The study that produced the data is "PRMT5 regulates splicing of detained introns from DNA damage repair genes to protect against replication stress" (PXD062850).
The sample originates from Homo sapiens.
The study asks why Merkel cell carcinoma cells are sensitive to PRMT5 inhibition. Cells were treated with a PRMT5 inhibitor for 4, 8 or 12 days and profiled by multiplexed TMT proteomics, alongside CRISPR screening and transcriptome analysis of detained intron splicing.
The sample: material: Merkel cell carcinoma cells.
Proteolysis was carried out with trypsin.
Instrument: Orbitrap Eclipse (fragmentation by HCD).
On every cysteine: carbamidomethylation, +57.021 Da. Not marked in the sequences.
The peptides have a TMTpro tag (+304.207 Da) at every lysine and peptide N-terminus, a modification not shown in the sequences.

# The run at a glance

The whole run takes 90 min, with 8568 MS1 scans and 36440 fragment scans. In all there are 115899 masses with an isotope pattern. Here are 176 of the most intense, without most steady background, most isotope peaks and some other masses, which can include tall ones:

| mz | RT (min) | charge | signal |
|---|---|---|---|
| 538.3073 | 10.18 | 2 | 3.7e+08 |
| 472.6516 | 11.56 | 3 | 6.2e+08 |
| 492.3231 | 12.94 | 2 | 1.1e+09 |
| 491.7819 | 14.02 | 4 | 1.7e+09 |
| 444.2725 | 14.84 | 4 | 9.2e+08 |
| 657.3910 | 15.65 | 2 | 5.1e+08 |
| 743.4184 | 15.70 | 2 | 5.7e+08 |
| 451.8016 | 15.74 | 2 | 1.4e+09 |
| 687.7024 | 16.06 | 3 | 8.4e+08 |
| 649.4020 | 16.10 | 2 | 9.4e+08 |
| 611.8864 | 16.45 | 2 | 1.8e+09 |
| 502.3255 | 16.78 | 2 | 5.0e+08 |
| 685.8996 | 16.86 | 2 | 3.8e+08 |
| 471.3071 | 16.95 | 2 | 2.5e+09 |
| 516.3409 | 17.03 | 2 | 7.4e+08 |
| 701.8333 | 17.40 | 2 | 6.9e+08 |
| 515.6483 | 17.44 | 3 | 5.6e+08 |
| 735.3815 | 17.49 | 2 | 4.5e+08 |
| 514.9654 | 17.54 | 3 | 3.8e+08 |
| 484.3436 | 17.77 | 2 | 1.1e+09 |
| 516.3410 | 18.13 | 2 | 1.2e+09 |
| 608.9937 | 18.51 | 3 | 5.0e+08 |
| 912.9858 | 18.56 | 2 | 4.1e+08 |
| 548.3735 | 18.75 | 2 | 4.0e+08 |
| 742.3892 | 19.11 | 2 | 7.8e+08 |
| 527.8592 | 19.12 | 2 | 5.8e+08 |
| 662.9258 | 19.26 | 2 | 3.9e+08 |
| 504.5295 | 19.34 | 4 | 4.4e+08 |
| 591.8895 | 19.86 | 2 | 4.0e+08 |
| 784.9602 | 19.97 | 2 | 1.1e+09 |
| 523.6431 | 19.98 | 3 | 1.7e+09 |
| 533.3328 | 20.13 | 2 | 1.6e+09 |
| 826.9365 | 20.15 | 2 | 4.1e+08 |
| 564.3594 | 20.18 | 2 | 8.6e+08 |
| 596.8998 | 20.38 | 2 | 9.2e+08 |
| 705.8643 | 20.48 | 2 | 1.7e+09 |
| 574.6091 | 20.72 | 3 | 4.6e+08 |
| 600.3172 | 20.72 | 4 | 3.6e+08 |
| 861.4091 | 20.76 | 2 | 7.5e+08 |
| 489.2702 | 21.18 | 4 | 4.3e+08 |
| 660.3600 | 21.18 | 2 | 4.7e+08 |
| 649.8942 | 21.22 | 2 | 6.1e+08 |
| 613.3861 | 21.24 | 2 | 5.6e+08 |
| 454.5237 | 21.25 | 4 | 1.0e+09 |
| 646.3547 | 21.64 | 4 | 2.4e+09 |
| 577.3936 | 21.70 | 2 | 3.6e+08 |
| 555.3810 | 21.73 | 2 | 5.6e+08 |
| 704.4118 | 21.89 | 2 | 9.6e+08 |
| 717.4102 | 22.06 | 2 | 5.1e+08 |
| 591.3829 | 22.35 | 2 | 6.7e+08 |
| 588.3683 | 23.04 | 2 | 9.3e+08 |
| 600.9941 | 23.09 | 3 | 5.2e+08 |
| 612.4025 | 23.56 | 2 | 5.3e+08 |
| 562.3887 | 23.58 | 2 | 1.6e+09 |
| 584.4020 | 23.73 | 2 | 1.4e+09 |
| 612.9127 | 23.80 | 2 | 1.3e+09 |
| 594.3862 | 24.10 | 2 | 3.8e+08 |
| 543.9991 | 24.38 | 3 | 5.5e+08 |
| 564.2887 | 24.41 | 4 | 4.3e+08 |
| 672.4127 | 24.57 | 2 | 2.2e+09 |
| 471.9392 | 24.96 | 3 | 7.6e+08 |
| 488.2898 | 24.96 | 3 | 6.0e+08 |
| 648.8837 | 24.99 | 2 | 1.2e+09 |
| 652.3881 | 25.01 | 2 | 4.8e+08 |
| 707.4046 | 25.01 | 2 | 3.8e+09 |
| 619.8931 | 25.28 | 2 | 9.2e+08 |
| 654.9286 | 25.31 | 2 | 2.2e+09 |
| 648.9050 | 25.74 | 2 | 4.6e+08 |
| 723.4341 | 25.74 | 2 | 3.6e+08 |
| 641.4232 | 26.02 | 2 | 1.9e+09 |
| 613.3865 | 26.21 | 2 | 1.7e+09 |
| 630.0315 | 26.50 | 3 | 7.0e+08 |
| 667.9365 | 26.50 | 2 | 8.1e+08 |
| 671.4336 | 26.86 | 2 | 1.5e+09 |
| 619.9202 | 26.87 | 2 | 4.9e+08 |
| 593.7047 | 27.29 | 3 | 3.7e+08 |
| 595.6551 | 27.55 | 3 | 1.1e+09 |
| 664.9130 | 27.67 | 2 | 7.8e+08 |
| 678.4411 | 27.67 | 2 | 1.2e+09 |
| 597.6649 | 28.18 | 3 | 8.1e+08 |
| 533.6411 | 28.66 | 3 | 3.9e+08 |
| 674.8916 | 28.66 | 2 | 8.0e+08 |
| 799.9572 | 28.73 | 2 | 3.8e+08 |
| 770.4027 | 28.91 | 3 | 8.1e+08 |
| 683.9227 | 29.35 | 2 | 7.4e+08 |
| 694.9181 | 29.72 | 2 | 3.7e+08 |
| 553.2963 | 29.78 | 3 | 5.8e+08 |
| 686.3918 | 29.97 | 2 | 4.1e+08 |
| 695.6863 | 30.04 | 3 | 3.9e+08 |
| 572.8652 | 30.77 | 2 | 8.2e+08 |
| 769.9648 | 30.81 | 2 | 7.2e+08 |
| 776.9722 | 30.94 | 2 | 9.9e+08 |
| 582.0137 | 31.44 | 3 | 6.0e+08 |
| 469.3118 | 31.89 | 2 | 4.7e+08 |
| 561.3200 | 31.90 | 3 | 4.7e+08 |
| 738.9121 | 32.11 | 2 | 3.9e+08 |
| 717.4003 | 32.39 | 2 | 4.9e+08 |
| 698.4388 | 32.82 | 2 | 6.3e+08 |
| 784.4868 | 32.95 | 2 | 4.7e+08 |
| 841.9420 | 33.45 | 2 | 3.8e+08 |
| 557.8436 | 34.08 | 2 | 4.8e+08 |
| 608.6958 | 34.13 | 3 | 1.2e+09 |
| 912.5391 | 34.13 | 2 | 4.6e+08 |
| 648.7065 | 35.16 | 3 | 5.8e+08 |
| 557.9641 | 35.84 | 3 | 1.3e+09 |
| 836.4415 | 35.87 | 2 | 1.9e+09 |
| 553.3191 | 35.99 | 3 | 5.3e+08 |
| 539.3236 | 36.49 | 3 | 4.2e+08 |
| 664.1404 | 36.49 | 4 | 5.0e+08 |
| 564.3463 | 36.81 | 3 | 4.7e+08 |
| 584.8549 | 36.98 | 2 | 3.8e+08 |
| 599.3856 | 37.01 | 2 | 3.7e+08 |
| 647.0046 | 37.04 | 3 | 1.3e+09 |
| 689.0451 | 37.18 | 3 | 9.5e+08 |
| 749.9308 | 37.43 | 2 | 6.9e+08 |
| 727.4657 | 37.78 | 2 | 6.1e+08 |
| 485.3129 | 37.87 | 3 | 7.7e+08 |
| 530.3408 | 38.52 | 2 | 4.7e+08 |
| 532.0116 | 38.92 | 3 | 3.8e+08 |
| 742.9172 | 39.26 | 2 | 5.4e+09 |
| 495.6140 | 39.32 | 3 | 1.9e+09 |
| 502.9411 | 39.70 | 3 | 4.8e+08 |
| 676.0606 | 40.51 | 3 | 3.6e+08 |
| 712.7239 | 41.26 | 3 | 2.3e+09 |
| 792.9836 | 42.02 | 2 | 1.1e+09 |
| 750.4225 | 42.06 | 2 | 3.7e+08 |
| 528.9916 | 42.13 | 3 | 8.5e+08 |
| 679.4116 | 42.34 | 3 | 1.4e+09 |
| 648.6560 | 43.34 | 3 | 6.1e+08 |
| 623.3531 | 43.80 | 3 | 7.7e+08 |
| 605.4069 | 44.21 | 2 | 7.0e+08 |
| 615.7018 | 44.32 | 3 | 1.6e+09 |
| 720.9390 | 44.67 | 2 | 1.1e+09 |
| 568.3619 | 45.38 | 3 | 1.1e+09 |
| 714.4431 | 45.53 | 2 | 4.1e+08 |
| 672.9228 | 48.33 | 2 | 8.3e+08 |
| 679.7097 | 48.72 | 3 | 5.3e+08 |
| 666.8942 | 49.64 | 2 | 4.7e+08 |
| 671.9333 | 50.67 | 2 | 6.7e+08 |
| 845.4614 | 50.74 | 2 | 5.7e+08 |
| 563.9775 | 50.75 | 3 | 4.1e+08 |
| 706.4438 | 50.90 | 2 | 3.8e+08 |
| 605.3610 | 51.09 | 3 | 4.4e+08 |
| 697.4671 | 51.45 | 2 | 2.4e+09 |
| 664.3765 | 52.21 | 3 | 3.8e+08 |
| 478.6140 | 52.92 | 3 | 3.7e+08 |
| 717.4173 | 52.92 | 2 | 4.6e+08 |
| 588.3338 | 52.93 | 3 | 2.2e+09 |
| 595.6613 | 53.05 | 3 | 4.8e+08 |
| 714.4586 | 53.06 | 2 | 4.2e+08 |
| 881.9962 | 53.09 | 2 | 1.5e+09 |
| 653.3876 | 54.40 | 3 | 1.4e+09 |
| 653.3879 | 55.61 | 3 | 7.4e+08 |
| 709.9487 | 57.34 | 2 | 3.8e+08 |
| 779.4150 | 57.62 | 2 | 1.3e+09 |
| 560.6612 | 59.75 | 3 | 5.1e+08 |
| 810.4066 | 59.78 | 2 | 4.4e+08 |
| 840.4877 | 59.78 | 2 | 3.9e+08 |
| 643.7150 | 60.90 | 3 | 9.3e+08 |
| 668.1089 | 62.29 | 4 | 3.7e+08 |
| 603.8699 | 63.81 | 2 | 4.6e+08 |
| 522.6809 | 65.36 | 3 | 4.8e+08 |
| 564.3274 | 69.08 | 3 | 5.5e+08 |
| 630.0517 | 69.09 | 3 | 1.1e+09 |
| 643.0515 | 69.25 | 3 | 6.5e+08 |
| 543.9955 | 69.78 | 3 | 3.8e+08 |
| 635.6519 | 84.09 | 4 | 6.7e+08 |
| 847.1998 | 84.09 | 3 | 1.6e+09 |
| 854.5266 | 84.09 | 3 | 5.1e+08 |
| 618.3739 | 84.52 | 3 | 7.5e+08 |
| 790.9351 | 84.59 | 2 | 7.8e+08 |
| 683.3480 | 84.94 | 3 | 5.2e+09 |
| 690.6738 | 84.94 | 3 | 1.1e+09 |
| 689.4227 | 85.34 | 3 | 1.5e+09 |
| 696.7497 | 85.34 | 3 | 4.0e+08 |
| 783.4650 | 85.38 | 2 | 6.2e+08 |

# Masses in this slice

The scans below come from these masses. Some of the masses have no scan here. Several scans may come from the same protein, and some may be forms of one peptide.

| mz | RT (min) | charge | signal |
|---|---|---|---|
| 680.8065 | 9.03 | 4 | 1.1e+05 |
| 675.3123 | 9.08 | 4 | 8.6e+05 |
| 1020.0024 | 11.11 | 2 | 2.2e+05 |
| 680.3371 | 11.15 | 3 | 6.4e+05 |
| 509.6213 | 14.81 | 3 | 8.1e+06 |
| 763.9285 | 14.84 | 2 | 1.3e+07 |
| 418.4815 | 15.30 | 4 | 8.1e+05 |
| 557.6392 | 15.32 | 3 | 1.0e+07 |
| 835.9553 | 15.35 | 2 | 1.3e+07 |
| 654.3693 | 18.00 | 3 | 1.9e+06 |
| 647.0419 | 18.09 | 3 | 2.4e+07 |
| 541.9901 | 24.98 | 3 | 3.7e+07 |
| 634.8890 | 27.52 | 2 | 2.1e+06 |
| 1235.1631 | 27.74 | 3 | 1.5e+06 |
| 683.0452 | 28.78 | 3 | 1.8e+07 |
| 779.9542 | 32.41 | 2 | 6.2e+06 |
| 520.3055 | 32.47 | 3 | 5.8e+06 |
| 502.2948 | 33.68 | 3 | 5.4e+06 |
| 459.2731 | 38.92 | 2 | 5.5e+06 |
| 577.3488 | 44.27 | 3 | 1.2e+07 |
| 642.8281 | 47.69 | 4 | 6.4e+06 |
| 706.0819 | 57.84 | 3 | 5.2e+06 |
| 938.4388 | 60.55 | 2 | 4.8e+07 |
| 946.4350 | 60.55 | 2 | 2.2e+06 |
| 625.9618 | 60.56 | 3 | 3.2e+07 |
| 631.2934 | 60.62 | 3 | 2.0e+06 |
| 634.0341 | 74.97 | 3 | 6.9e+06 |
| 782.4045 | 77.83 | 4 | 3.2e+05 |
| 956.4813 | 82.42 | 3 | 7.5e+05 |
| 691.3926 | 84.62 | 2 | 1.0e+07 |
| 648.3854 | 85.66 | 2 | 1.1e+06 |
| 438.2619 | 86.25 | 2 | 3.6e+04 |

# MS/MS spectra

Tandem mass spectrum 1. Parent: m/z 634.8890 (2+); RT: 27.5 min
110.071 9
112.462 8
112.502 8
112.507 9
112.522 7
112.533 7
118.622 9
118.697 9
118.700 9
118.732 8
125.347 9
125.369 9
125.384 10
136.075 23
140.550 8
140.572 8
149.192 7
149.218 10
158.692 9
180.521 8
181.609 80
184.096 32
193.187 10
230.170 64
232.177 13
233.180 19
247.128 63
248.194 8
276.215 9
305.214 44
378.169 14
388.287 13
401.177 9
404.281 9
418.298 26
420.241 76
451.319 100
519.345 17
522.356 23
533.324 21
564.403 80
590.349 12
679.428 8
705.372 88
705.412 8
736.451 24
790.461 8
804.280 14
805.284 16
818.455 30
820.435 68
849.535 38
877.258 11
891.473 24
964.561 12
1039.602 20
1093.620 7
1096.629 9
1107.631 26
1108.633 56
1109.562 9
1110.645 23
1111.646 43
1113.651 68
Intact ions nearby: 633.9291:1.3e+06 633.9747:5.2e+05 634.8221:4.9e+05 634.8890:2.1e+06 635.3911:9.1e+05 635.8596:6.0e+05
Ions assigned: no assignments
Top candidate: no reliable match

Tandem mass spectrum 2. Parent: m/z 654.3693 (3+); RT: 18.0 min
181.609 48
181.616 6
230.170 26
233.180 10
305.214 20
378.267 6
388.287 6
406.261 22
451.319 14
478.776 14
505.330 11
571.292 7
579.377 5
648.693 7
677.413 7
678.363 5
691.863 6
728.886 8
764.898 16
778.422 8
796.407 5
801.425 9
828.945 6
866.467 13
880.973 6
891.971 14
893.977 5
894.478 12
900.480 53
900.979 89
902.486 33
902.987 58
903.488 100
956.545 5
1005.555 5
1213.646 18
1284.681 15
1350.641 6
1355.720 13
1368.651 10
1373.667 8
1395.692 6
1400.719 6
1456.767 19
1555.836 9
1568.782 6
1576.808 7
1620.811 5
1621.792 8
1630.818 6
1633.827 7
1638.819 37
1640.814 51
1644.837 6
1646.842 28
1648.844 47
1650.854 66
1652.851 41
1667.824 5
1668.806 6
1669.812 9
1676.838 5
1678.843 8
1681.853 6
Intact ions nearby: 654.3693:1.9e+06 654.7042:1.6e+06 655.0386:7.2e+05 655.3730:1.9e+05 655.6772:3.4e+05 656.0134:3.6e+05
Ions assigned: no assignments
Top candidate: unknown

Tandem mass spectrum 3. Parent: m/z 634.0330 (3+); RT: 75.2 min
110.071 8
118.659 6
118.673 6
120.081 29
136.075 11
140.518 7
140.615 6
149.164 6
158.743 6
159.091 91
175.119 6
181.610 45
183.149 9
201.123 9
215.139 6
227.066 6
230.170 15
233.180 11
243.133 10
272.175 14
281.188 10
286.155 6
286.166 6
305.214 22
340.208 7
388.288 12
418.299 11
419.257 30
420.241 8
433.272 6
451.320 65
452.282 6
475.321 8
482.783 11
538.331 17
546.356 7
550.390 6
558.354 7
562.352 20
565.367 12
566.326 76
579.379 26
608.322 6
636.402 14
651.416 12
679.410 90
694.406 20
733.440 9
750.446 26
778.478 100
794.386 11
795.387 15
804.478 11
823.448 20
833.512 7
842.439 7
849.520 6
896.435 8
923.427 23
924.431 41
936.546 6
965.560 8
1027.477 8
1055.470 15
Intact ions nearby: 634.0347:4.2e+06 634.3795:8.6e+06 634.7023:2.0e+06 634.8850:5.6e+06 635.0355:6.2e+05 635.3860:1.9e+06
Ions assigned: 120.081 is immonium F, 159.091 is immonium W, 215.139 is LE-CO internal, 243.133 is LE internal, 286.155 is VW internal, 305.214 is cleaved tag, 419.257 is b1+, 451.320 is y1+, 538.331 is a2+, 562.352 is y2-NH3+, 566.326 is b2+, 579.379 is y2+, 651.416 is a3+, 679.410 is b3+, 694.406 is y3+, 778.478 is b4+, 823.448 is y4+
Top candidate: NFIVWLEDQK
Confidence in the match: very strong, 99%

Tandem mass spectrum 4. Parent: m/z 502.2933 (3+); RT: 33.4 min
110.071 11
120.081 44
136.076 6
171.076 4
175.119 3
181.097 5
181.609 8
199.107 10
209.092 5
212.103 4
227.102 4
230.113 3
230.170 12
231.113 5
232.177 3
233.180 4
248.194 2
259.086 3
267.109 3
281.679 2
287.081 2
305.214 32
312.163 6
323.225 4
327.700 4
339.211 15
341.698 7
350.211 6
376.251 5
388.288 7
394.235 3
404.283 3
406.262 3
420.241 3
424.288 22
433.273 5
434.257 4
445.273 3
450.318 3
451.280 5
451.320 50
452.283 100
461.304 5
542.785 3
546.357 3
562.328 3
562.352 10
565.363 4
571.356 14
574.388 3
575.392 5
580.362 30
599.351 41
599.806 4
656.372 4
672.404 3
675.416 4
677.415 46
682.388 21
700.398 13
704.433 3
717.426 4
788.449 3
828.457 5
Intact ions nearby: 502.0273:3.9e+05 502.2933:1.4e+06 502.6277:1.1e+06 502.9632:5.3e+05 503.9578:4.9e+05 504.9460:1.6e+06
Ions assigned: 120.081 is immonium F, 199.107 is PE-CO internal, 209.092 is PE-H2O internal, 212.103 is TQ-H2O internal, 227.102 is PE internal, 230.113 is TQ internal, 281.679 is y2-H2O++, 305.214 is cleaved tag, 339.211 is y3++, 394.235 is y4-H2O++, 424.288 is a1+, 451.320 is y1+, 452.283 is b1+, 562.352 is y2-H2O+, 571.356 is a2+, 580.362 is y2+, 599.351 is b2+, 672.404 is a3+, 677.415 is y3+, 682.388 is b3-H2O+, 700.398 is b3+, 788.449 is y4-NH3+, 828.457 is b4+
Top candidate: FFTQPEK
Confidence in the match: very strong, 98%

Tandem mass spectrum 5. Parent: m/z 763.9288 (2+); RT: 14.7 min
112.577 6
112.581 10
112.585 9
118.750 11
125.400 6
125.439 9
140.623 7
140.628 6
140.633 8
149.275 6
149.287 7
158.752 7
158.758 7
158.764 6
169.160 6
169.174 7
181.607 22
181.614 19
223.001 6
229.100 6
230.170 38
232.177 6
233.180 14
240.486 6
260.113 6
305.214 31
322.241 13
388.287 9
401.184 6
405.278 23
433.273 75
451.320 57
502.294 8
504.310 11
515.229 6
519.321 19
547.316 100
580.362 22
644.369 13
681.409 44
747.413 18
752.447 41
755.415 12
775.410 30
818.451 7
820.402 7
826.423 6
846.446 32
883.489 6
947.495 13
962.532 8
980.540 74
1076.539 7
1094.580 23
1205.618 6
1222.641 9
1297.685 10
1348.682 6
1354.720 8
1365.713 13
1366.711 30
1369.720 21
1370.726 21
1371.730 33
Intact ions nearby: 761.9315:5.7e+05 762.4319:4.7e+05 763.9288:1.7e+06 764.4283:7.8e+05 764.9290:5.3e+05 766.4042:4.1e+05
Ions assigned: 229.100 is PM internal, 305.214 is cleaved tag, 401.184 is PMAT internal, 405.278 is a1+, 433.273 is b1+, 451.320 is y1+, 519.321 is a2+, 547.316 is b2+, 580.362 is y2+, 644.369 is b3+, 681.409 is y3+, 747.413 is a4+, 752.447 is y4+, 755.415 is precursor-NH3++, 775.410 is b4+, 818.451 is a5+, 846.446 is b5+, 883.489 is y5+, 947.495 is b6+, 962.532 is y6-H2O+, 980.540 is y6+, 1076.539 is b7+, 1094.580 is y7+
Top candidate: QNPMATEK
Confidence in the match: very strong, 99%

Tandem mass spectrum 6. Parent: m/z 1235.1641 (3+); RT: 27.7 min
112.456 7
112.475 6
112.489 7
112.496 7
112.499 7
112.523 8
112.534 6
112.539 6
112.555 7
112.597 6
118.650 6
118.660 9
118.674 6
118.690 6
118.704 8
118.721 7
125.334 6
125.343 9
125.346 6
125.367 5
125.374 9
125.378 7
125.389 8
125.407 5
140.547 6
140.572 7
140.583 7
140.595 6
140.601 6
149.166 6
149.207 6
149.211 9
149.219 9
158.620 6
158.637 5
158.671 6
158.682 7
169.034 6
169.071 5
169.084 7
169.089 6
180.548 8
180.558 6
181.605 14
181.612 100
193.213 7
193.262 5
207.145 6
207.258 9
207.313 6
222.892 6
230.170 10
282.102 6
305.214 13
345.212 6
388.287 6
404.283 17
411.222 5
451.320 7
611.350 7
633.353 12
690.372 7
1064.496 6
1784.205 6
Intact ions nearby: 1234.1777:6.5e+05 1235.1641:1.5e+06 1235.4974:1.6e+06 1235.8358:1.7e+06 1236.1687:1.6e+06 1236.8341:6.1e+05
Ions assigned: no assignments
Top candidate: unidentified

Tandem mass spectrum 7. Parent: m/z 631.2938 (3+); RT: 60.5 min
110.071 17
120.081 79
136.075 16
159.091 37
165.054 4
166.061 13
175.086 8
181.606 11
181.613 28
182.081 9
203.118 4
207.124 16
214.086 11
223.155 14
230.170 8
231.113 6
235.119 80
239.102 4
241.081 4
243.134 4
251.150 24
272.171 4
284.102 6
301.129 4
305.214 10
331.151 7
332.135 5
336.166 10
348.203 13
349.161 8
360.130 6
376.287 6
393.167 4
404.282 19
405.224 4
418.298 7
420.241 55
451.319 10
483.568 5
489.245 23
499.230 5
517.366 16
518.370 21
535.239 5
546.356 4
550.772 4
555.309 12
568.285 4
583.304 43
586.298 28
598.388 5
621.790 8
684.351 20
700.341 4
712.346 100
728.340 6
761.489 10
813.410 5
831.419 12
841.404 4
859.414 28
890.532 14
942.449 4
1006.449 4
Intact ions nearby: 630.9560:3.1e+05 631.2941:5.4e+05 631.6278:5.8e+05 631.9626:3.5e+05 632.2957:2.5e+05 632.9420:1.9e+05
Ions assigned: 110.071 is immonium H, 120.081 is immonium F, 136.075 is immonium Y, 159.091 is immonium W, 182.081 is y1+, 207.124 is PH-CO internal, 223.155 is HL-CO internal, 235.119 is PH internal, 239.102 is y2+, 251.150 is HL internal, 301.129 is WN internal, 305.214 is cleaved tag, 348.203 is PHL internal, 349.161 is NPH internal, 405.224 is PHLG internal, 420.241 is b1+, 489.245 is y4+, 535.239 is WNPH internal, 555.309 is a2+, 583.304 is b2+, 586.298 is y5+, 684.351 is a3+, 700.341 is y6+, 712.346 is b3+, 831.419 is a4+, 841.404 is b4-H2O+, 859.414 is b4+, 942.449 is b5-CH4SO+, 1006.449 is b5+
Top candidate: DYEFM(+15.99)WNPHLGY
Confidence in the match: very strong, 99%

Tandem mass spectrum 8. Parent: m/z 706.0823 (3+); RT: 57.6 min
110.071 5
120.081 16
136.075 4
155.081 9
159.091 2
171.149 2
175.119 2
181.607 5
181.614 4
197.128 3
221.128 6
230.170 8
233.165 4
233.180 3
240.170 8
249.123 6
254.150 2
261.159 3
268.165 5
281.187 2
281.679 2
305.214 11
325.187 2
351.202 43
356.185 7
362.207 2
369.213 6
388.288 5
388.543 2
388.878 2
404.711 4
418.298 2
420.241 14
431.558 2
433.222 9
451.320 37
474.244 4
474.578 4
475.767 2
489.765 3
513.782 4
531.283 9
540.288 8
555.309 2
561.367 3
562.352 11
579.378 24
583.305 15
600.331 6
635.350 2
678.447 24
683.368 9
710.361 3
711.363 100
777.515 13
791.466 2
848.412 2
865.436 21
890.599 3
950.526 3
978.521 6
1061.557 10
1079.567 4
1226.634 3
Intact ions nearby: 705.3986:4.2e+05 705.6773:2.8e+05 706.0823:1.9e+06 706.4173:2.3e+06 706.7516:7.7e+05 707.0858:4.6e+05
Ions assigned: 120.081 is immonium F, 136.075 is immonium Y, 155.081 is PG internal, 221.128 is TF-CO internal, 233.165 is FI-CO internal, 249.123 is TF internal, 261.159 is FI internal, 268.165 is PGI internal, 281.679 is y2-NH3++, 305.214 is cleaved tag, 362.207 is ITF internal, 369.213 is PGIT internal, 420.241 is b1+, 451.320 is y1+, 555.309 is a2+, 561.367 is y2-H2O+, 562.352 is y2-NH3+, 579.378 is y2+, 583.305 is b2+, 678.447 is y3+, 683.368 is a3+, 711.363 is b3+, 777.515 is y4+, 848.412 is b5-NH3+, 865.436 is b5+, 890.599 is y5+, 950.526 is a6+, 978.521 is b6+, 1061.557 is b7-H2O+, 1079.567 is b7+, 1226.634 is b8+
Top candidate: DYQPGITFIVVQK
Confidence in the match: very strong, 99%

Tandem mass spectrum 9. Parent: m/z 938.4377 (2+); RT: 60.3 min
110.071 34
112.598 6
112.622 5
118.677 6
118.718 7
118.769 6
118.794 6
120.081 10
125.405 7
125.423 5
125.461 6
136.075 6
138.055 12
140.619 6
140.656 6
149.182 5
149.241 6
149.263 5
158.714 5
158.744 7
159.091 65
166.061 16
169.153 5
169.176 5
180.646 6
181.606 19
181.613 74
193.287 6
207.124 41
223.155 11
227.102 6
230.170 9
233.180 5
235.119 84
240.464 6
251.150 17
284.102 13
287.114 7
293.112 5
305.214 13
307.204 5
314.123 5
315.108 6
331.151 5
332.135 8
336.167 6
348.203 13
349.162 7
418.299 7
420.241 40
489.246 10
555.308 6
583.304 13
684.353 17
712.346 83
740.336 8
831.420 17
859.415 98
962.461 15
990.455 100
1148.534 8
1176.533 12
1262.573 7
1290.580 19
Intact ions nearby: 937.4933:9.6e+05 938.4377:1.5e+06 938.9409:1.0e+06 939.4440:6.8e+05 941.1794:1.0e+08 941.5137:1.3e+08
Relative to scan 7, this peptide measures about 16.00 Da lighter. The peaks in common include that scan's b1+, b2+, b3+, b4+ and y4+. Shifted by that mass: that scan's b5+ to 990.455.
Ions assigned: 110.071 is immonium H, 120.081 is immonium F, 136.075 is immonium Y, 159.091 is immonium W, 207.124 is PH-CO internal, 223.155 is HL-CO internal, 235.119 is PH internal, 251.150 is HL internal, 293.112 is YE internal, 305.214 is cleaved tag, 348.203 is PHL internal, 349.162 is NPH internal, 420.241 is b1+, 489.246 is y4+, 555.308 is a2+, 583.304 is b2+, 684.353 is a3+, 712.346 is b3+, 831.420 is a4+, 859.415 is b4+, 962.461 is a5+, 990.455 is b5+, 1148.534 is a6+, 1176.533 is b6+, 1262.573 is a7+, 1290.580 is b7+
Top candidate: DYEFMWNPHLGY
Confidence in the match: very strong, 99%

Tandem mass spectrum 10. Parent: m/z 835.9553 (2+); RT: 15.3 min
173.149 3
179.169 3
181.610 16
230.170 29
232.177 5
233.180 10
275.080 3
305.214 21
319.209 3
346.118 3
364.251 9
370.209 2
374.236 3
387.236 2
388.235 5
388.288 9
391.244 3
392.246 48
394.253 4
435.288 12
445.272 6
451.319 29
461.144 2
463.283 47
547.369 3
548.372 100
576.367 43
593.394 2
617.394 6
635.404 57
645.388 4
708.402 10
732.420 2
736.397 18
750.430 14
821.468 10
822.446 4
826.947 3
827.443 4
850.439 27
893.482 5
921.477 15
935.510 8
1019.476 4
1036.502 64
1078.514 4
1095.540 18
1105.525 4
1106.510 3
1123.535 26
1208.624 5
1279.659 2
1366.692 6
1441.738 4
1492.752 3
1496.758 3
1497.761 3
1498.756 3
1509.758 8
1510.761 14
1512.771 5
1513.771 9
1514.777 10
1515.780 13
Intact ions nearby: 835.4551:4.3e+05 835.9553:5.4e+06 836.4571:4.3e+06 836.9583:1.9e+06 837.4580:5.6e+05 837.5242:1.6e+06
Ions assigned: 275.080 is CN internal, 305.214 is cleaved tag, 346.118 is CNA internal, 364.251 is a1+, 392.246 is b1+, 435.288 is a2+, 445.272 is b2-H2O+, 451.319 is y1+, 461.144 is CNAD internal, 463.283 is b2+, 548.372 is y2+, 576.367 is b3+, 617.394 is y3-H2O+, 635.404 is y3+, 708.402 is a4+, 732.420 is y4-H2O+, 736.397 is b4+, 750.430 is y4+, 821.468 is y5+, 822.446 is a5+, 826.947 is precursor-H2O++, 827.443 is precursor-NH3++, 850.439 is b5+, 893.482 is a6+, 921.477 is b6+, 935.510 is y6+, 1019.476 is b7-NH3+, 1036.502 is b7+, 1078.514 is y7-NH3+, 1095.540 is y7+, 1105.525 is b8-H2O+, 1106.510 is b8-NH3+, 1123.535 is b8+, 1208.624 is y8+, 1279.659 is y9+
Top candidate: SALCNADSPK
Confidence in the match: very strong, 99%

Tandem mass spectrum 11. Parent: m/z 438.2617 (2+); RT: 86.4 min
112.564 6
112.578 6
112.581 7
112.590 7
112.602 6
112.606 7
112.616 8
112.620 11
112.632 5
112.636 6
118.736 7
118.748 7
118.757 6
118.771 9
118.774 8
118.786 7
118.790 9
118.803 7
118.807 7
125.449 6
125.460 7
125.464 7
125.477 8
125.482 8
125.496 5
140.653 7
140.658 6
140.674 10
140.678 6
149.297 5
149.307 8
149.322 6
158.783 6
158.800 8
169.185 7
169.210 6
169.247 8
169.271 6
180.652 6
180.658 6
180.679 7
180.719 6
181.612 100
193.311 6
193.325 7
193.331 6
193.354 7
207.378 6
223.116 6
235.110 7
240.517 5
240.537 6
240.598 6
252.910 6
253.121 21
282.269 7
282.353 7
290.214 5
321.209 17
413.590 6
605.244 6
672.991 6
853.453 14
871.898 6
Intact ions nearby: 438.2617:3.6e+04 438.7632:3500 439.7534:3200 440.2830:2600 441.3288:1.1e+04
Ions assigned: no assignments
Top candidate: unknown

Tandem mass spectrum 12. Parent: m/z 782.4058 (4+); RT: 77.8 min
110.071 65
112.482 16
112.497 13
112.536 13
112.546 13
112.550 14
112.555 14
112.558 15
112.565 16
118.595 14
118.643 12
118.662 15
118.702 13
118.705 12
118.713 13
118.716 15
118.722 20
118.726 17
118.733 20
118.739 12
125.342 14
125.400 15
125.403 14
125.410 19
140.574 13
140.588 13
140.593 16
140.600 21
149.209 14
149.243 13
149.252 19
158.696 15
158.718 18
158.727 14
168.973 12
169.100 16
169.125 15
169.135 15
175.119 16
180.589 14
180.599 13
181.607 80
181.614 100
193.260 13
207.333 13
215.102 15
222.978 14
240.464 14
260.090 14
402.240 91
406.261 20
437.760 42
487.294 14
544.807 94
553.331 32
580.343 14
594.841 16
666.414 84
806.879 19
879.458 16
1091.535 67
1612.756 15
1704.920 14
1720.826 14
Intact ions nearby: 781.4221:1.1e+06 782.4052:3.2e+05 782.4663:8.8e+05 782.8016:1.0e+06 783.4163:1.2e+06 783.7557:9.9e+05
Ions assigned: 110.071 is immonium H, 175.119 is y1+, 402.240 is b4++, 406.261 is b1+, 437.760 is b5++, 487.294 is b6++, 544.807 is b7++, 553.331 is b2+, 666.414 is b3+, 806.879 is y14++, 879.458 is y7+, 1091.535 is y9+, 1612.756 is y14+
Top candidate: TFLHAVDVVLDPDTAHPDLFLSEDR
Confidence in the match: strong, 90%

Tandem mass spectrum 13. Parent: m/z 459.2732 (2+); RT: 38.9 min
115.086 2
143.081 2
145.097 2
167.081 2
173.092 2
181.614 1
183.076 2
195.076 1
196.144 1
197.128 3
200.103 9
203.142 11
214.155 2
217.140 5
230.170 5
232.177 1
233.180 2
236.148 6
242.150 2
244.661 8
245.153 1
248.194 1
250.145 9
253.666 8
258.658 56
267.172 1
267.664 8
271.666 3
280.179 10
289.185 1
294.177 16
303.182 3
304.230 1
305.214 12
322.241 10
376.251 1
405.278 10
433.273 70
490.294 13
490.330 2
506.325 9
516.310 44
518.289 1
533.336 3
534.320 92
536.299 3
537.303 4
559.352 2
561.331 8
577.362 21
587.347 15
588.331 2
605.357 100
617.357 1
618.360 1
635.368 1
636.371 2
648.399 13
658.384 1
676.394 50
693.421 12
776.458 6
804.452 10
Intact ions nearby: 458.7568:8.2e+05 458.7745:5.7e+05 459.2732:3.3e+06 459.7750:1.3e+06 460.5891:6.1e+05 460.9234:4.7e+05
Ions assigned: no assignments
Top candidate: no reliable match

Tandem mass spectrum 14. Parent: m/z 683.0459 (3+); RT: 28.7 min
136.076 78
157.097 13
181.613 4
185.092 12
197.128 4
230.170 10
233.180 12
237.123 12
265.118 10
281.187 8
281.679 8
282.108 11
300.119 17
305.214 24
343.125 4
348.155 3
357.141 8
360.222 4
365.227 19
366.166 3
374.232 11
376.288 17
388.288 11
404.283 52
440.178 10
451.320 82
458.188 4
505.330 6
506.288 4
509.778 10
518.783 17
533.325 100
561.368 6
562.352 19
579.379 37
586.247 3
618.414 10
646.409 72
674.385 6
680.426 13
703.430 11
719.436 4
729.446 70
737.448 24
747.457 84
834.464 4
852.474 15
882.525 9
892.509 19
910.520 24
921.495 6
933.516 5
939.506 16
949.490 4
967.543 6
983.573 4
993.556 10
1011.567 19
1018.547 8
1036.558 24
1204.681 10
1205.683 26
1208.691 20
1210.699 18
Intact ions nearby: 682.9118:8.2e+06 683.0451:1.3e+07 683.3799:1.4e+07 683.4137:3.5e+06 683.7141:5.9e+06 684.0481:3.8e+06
Ions assigned: 136.076 is immonium Y, 157.097 is PS-CO internal, 185.092 is PS internal, 237.123 is TY-CO internal, 265.118 is TY internal, 281.679 is y2-NH3++, 282.108 is PSD-H2O internal, 300.119 is PSD internal, 305.214 is cleaved tag, 348.155 is TYT-H2O internal, 357.141 is PSDG internal, 360.222 is y4-H2O++, 366.166 is TYT internal, 376.288 is a1+, 404.283 is b1+, 451.320 is y1+, 458.188 is PSDGT internal, 505.330 is a2+, 509.778 is y7-H2O++, 518.783 is y7++, 533.325 is b2+, 561.368 is y2-H2O+, 562.352 is y2-NH3+, 579.379 is y2+, 586.247 is PSDGTQ internal, 618.414 is a3+, 646.409 is b3+, 680.426 is y3+, 719.436 is y4-H2O+, 729.446 is b4-H2O+, 737.448 is y4+, 747.457 is b4+, 834.464 is y5-H2O+, 852.474 is y5+, 882.525 is a5+, 892.509 is b5-H2O+, 910.520 is b5+, 921.495 is y6-H2O+, 939.506 is y6+, 983.573 is a6+, 993.556 is b6-H2O+, 1011.567 is b6+, 1018.547 is y7-H2O+, 1036.558 is y7+
Top candidate: VEITYTPSDGTQK
Confidence in the match: very strong, 99%

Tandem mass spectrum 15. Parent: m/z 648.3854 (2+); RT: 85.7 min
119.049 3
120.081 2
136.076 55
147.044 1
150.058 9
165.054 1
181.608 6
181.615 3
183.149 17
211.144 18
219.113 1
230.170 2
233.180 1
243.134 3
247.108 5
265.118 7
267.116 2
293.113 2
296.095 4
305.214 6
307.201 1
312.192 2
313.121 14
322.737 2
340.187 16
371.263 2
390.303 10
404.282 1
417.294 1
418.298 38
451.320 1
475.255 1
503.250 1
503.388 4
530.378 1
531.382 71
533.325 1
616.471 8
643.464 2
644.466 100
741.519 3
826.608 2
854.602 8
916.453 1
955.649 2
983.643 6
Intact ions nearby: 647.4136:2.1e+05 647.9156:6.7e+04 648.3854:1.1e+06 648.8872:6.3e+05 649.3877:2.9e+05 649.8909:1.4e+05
Ions assigned: 136.076 is immonium Y, 150.058 is y1+, 183.149 is LP-CO internal, 211.144 is LP internal, 243.134 is LE internal, 265.118 is EY-CO internal, 293.113 is EY internal, 305.214 is cleaved tag, 313.121 is y2+, 340.187 is PLE internal, 390.303 is a1+, 418.298 is b1+, 503.250 is PLEY internal, 503.388 is a2+, 531.382 is b2+, 616.471 is a3+, 644.466 is b3+, 741.519 is b4+, 826.608 is a5+, 854.602 is b5+, 955.649 is a6+, 983.643 is b6+
Top candidate: LLLPLEYM
Confidence in the match: very strong, 99%

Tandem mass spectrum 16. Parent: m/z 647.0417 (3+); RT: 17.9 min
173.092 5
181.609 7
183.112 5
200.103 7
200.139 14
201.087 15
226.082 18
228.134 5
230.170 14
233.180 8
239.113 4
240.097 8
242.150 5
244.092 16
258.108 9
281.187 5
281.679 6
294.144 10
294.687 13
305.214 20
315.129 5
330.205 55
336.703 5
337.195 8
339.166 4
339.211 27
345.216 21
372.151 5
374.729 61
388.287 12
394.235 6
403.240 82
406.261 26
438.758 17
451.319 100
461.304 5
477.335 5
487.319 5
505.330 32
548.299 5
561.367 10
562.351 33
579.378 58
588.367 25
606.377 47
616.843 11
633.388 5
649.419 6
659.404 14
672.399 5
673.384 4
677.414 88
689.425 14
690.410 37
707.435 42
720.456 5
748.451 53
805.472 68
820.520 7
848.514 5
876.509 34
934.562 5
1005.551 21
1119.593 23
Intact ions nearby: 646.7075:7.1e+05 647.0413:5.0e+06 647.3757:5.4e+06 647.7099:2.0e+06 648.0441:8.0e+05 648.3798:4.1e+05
Ions assigned: 173.092 is TA internal, 200.103 is AAG internal, 200.139 is NI-CO internal, 201.087 is AE internal, 226.082 is EN-H2O internal, 228.134 is NI internal, 240.097 is GAE-H2O internal, 242.150 is IQ internal, 244.092 is EN internal, 258.108 is GAE internal, 281.679 is y2-NH3++, 305.214 is cleaved tag, 315.129 is AEN internal, 372.151 is GAEN internal, 406.261 is b1+, 451.319 is y1+, 477.335 is a2+, 487.319 is b2-H2O+, 505.330 is b2+, 561.367 is y2-H2O+, 562.351 is y2-NH3+, 579.378 is y2+, 588.367 is b3-H2O+, 606.377 is b3+, 649.419 is a4+, 659.404 is b4-H2O+, 677.414 is b4+, 689.425 is y3-H2O+, 690.410 is y3-NH3+, 707.435 is y3+, 720.456 is a5+, 748.451 is b5+, 805.472 is b6+, 820.520 is y4+, 848.514 is a7+, 876.509 is b7+, 934.562 is y5+, 1005.551 is b8+, 1119.593 is b9+
Top candidate: TVTAAGAENIQQK
Confidence in the match: very strong, 99%

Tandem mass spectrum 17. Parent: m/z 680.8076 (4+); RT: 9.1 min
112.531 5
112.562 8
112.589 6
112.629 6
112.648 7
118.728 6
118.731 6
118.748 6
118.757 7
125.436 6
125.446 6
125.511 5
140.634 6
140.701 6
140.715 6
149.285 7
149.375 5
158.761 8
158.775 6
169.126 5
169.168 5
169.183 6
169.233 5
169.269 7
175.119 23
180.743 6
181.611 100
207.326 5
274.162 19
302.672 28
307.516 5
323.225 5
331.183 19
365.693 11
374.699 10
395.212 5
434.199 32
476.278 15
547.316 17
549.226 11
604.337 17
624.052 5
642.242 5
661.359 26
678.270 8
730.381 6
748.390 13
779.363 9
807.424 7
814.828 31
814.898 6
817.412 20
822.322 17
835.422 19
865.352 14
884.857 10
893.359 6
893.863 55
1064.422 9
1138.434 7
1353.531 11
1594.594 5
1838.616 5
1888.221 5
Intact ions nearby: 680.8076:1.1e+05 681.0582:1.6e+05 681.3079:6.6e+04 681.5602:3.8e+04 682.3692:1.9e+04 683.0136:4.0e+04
Ions assigned: no assignments
Top candidate: not identified

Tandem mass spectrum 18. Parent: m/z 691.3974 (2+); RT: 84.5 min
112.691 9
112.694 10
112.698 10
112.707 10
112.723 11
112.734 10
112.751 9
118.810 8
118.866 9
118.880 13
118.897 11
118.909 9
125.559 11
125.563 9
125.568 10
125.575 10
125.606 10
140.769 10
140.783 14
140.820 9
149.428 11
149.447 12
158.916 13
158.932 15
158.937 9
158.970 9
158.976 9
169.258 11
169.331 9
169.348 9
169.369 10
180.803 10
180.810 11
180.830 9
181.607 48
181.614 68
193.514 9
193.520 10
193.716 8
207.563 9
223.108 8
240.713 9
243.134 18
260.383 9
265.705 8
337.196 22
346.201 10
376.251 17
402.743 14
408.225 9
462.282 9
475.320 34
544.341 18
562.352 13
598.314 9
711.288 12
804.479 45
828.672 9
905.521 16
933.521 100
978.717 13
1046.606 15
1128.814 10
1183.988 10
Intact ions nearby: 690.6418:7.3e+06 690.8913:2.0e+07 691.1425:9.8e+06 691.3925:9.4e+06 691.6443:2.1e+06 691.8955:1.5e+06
Ions assigned: no assignments
Top candidate: none found

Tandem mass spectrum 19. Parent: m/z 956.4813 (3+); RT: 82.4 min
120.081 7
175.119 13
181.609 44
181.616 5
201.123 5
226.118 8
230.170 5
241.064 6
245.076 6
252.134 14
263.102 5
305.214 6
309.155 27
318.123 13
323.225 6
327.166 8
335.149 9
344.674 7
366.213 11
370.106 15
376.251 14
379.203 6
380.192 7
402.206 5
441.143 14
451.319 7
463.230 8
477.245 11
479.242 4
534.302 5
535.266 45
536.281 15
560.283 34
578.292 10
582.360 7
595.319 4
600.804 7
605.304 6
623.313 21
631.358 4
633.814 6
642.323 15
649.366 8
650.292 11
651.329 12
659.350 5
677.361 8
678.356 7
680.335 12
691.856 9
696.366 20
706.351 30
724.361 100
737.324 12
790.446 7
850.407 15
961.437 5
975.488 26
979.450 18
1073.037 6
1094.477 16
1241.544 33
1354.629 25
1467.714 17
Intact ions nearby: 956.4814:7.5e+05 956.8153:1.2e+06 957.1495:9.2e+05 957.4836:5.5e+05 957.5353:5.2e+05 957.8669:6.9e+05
Ions assigned: 120.081 is immonium F, 175.119 is y1+, 201.123 is TV internal, 226.118 is PQ internal, 245.076 is DE internal, 252.134 is PPG internal, 263.102 is FD internal, 305.214 is cleaved tag, 309.155 is PQT-H2O internal, 318.123 is y2-NH3+, 327.166 is PQT internal, 335.149 is y2+, 376.251 is b1+, 380.192 is PGPQ internal, 477.245 is PPGPQ internal, 535.266 is y4+, 536.281 is b2+, 578.292 is PPGPQT internal, 595.319 is a3+, 605.304 is b3-H2O+, 623.313 is b3+, 650.292 is y5+, 696.366 is a4+, 706.351 is b4-H2O+, 724.361 is b4+, 737.324 is y6+, 850.407 is y7+, 961.437 is y8-H2O+, 975.488 is b7+, 979.450 is y8+, 1094.477 is y9+, 1241.544 is y10+, 1354.629 is y11+, 1467.714 is y12+
Top candidate: ACSTPPGPQTVLIFDELSDSLCR
Confidence in the match: very strong, 99%

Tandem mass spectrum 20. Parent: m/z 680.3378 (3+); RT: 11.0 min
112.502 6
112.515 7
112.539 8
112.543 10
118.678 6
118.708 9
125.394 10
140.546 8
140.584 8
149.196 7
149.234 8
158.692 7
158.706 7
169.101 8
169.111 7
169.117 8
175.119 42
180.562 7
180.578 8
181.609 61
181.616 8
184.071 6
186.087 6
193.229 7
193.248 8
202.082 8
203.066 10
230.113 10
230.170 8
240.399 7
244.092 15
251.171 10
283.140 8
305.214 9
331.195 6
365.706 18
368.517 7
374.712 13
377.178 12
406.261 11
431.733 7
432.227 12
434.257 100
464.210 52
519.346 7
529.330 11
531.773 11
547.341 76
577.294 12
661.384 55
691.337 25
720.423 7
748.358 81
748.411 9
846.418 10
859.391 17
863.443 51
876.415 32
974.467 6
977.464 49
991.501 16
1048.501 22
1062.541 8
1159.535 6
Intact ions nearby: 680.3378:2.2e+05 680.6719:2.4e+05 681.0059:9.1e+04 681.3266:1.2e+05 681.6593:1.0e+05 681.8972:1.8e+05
Ions assigned: 175.119 is y1+, 180.578 is y3-NH3++, 184.071 is NS-H2O internal, 186.087 is QG internal, 202.082 is NS internal, 203.066 is SD internal, 230.113 is TQ internal, 244.092 is DQ internal, 305.214 is cleaved tag, 377.178 is y3+, 406.261 is a1+, 434.257 is b1+, 464.210 is y4+, 519.346 is a2+, 529.330 is b2-H2O+, 547.341 is b2+, 577.294 is y5+, 661.384 is b3+, 691.337 is y6+, 720.423 is a4+, 748.358 is y7+, 748.411 is b4+, 846.418 is b5-NH3+, 859.391 is y8-NH3+, 863.443 is b5+, 876.415 is y8+, 974.467 is b6-NH3+, 977.464 is y9+, 991.501 is b6+, 1048.501 is y10+, 1062.541 is b7+, 1159.535 is y11-NH3+
Top candidate: EINSDQATQGNISSDR
Confidence in the match: very strong, 99%

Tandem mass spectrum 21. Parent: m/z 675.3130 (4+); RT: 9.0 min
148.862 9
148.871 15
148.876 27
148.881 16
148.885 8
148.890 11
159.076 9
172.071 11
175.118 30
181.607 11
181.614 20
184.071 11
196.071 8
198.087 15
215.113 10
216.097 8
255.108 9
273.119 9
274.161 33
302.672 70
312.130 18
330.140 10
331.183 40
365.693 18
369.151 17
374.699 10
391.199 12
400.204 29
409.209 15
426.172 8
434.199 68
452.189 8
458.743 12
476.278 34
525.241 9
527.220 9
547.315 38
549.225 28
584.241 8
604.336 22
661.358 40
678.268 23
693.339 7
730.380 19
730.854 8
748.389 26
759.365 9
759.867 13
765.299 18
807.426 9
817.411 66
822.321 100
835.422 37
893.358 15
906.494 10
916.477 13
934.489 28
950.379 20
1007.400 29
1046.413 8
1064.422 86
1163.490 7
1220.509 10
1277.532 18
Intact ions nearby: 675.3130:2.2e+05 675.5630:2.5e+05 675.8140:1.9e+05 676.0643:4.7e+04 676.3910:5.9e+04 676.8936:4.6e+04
Ions assigned: 159.076 is GT internal, 172.071 is GGG internal, 175.118 is y1+, 198.087 is GTG-H2O internal, 216.097 is GTG internal, 273.119 is y2-NH3+, 330.140 is y3-NH3+, 434.199 is y4+, 476.278 is b3+, 547.315 is b4+, 549.225 is y5+, 604.336 is b5+, 661.358 is b6+, 678.268 is y6+, 730.380 is b7-H2O+, 748.389 is b7+, 765.299 is y7+, 807.426 is a8+, 817.411 is b8-H2O+, 822.321 is y8+, 835.422 is b8+, 893.358 is y9+, 906.494 is a9+, 916.477 is b9-H2O+, 934.489 is b9+, 950.379 is y10+, 1007.400 is y11+, 1046.413 is y12-H2O+, 1064.422 is y12+, 1163.490 is y13+, 1220.509 is y14+, 1277.532 is y15+
Top candidate: GGGAGGSSVGTGGGGTGGVGGGAGSEDSGDR
Confidence in the match: very strong, 99%

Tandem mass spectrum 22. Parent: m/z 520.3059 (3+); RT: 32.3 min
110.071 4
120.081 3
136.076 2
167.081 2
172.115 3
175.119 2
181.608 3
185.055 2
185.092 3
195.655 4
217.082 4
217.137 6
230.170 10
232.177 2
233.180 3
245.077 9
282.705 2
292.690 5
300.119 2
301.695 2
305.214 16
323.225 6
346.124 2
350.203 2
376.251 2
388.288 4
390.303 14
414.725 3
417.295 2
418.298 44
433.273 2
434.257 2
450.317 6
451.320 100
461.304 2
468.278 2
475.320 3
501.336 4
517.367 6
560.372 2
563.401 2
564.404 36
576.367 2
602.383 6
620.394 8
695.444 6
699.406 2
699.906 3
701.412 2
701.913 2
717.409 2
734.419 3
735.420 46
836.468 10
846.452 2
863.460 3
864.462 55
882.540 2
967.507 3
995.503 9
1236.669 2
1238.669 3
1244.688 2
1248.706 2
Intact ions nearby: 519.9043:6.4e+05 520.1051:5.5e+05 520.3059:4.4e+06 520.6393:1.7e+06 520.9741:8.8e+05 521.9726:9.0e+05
Ions assigned: 217.082 is TD internal, 245.077 is DE internal, 282.705 is y2++, 305.214 is cleaved tag, 346.124 is TDE internal, 390.303 is a1+, 418.298 is b1+, 451.320 is y1+, 501.336 is b2-H2O+, 564.404 is y2+, 602.383 is b3-H2O+, 620.394 is b3+, 695.444 is y3+, 717.409 is b4-H2O+, 735.420 is b4+, 836.468 is a5+, 846.452 is b5-H2O+, 864.462 is b5+, 967.507 is a6+, 995.503 is b6+
Top candidate: ITTDEMIK
Confidence in the match: very strong, 99%

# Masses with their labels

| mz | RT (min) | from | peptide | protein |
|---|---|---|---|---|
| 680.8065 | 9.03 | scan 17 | unknown | - |
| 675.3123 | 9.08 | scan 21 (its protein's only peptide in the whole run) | GGGAGGSSVGTGGGGTGGVGGGAGSEDSGDR | RING1 (rests on one peptide) |
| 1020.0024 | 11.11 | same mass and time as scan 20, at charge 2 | EINSDQATQGNISSDR | PDS5A |
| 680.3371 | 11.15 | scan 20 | EINSDQATQGNISSDR | PDS5A |
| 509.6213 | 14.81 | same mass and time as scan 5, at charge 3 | QNPMATEK | PDS5A |
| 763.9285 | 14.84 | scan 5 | QNPMATEK | PDS5A |
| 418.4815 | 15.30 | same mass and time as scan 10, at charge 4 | SALCNADSPK | PDS5A |
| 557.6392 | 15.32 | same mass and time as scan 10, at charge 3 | SALCNADSPK | PDS5A |
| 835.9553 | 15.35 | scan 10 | SALCNADSPK | PDS5A |
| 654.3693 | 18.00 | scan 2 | unknown | - |
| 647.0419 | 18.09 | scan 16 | TVTAAGAENIQQK | PDS5A |
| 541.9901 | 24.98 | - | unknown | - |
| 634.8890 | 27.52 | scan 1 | unknown | - |
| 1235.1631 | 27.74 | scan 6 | unknown | - |
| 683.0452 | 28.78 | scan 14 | VEITYTPSDGTQK | IDH1 |
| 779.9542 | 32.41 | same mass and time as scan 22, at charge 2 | ITTDEMIK | PDS5A |
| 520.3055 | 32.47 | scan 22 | ITTDEMIK | PDS5A |
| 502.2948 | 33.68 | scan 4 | FFTQPEK | PDS5A |
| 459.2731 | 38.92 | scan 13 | unknown | - |
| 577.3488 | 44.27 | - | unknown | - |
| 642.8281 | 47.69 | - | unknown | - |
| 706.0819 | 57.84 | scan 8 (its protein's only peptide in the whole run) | DYQPGITFIVVQK | AGO2 (rests on one peptide) |
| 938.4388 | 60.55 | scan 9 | DYEFMWNPHLGY | CKB |
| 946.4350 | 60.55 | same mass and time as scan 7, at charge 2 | DYEFM(+15.99)WNPHLGY | CKB |
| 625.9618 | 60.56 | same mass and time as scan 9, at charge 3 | DYEFMWNPHLGY | CKB |
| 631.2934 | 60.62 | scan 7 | DYEFM(+15.99)WNPHLGY | CKB |
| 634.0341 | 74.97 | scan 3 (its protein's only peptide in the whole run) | NFIVWLEDQK | RTRAF (rests on one peptide) |
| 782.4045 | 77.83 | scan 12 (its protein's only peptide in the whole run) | TFLHAVDVVLDPDTAHPDLFLSEDR | BTN2A1 (rests on one peptide) |
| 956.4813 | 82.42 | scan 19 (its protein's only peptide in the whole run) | ACSTPPGPQTVLIFDELSDSLCR | MIPEP (rests on one peptide) |
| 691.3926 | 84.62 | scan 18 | unknown | - |
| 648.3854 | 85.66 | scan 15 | LLLPLEYM | PDS5A |
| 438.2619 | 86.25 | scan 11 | unknown | - |

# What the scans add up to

- Scans 4, 5, 10, 15, 16, 20 and 22: 7 peptides of Sister chromatid cohesion protein PDS5 homolog A (PDS5A, Q29RF7). These scans cover residues 36-43, 943-950, 985-992, 1090-1099, 1107-1113, 1220-1235 and 1240-1252 of its 1337 residues.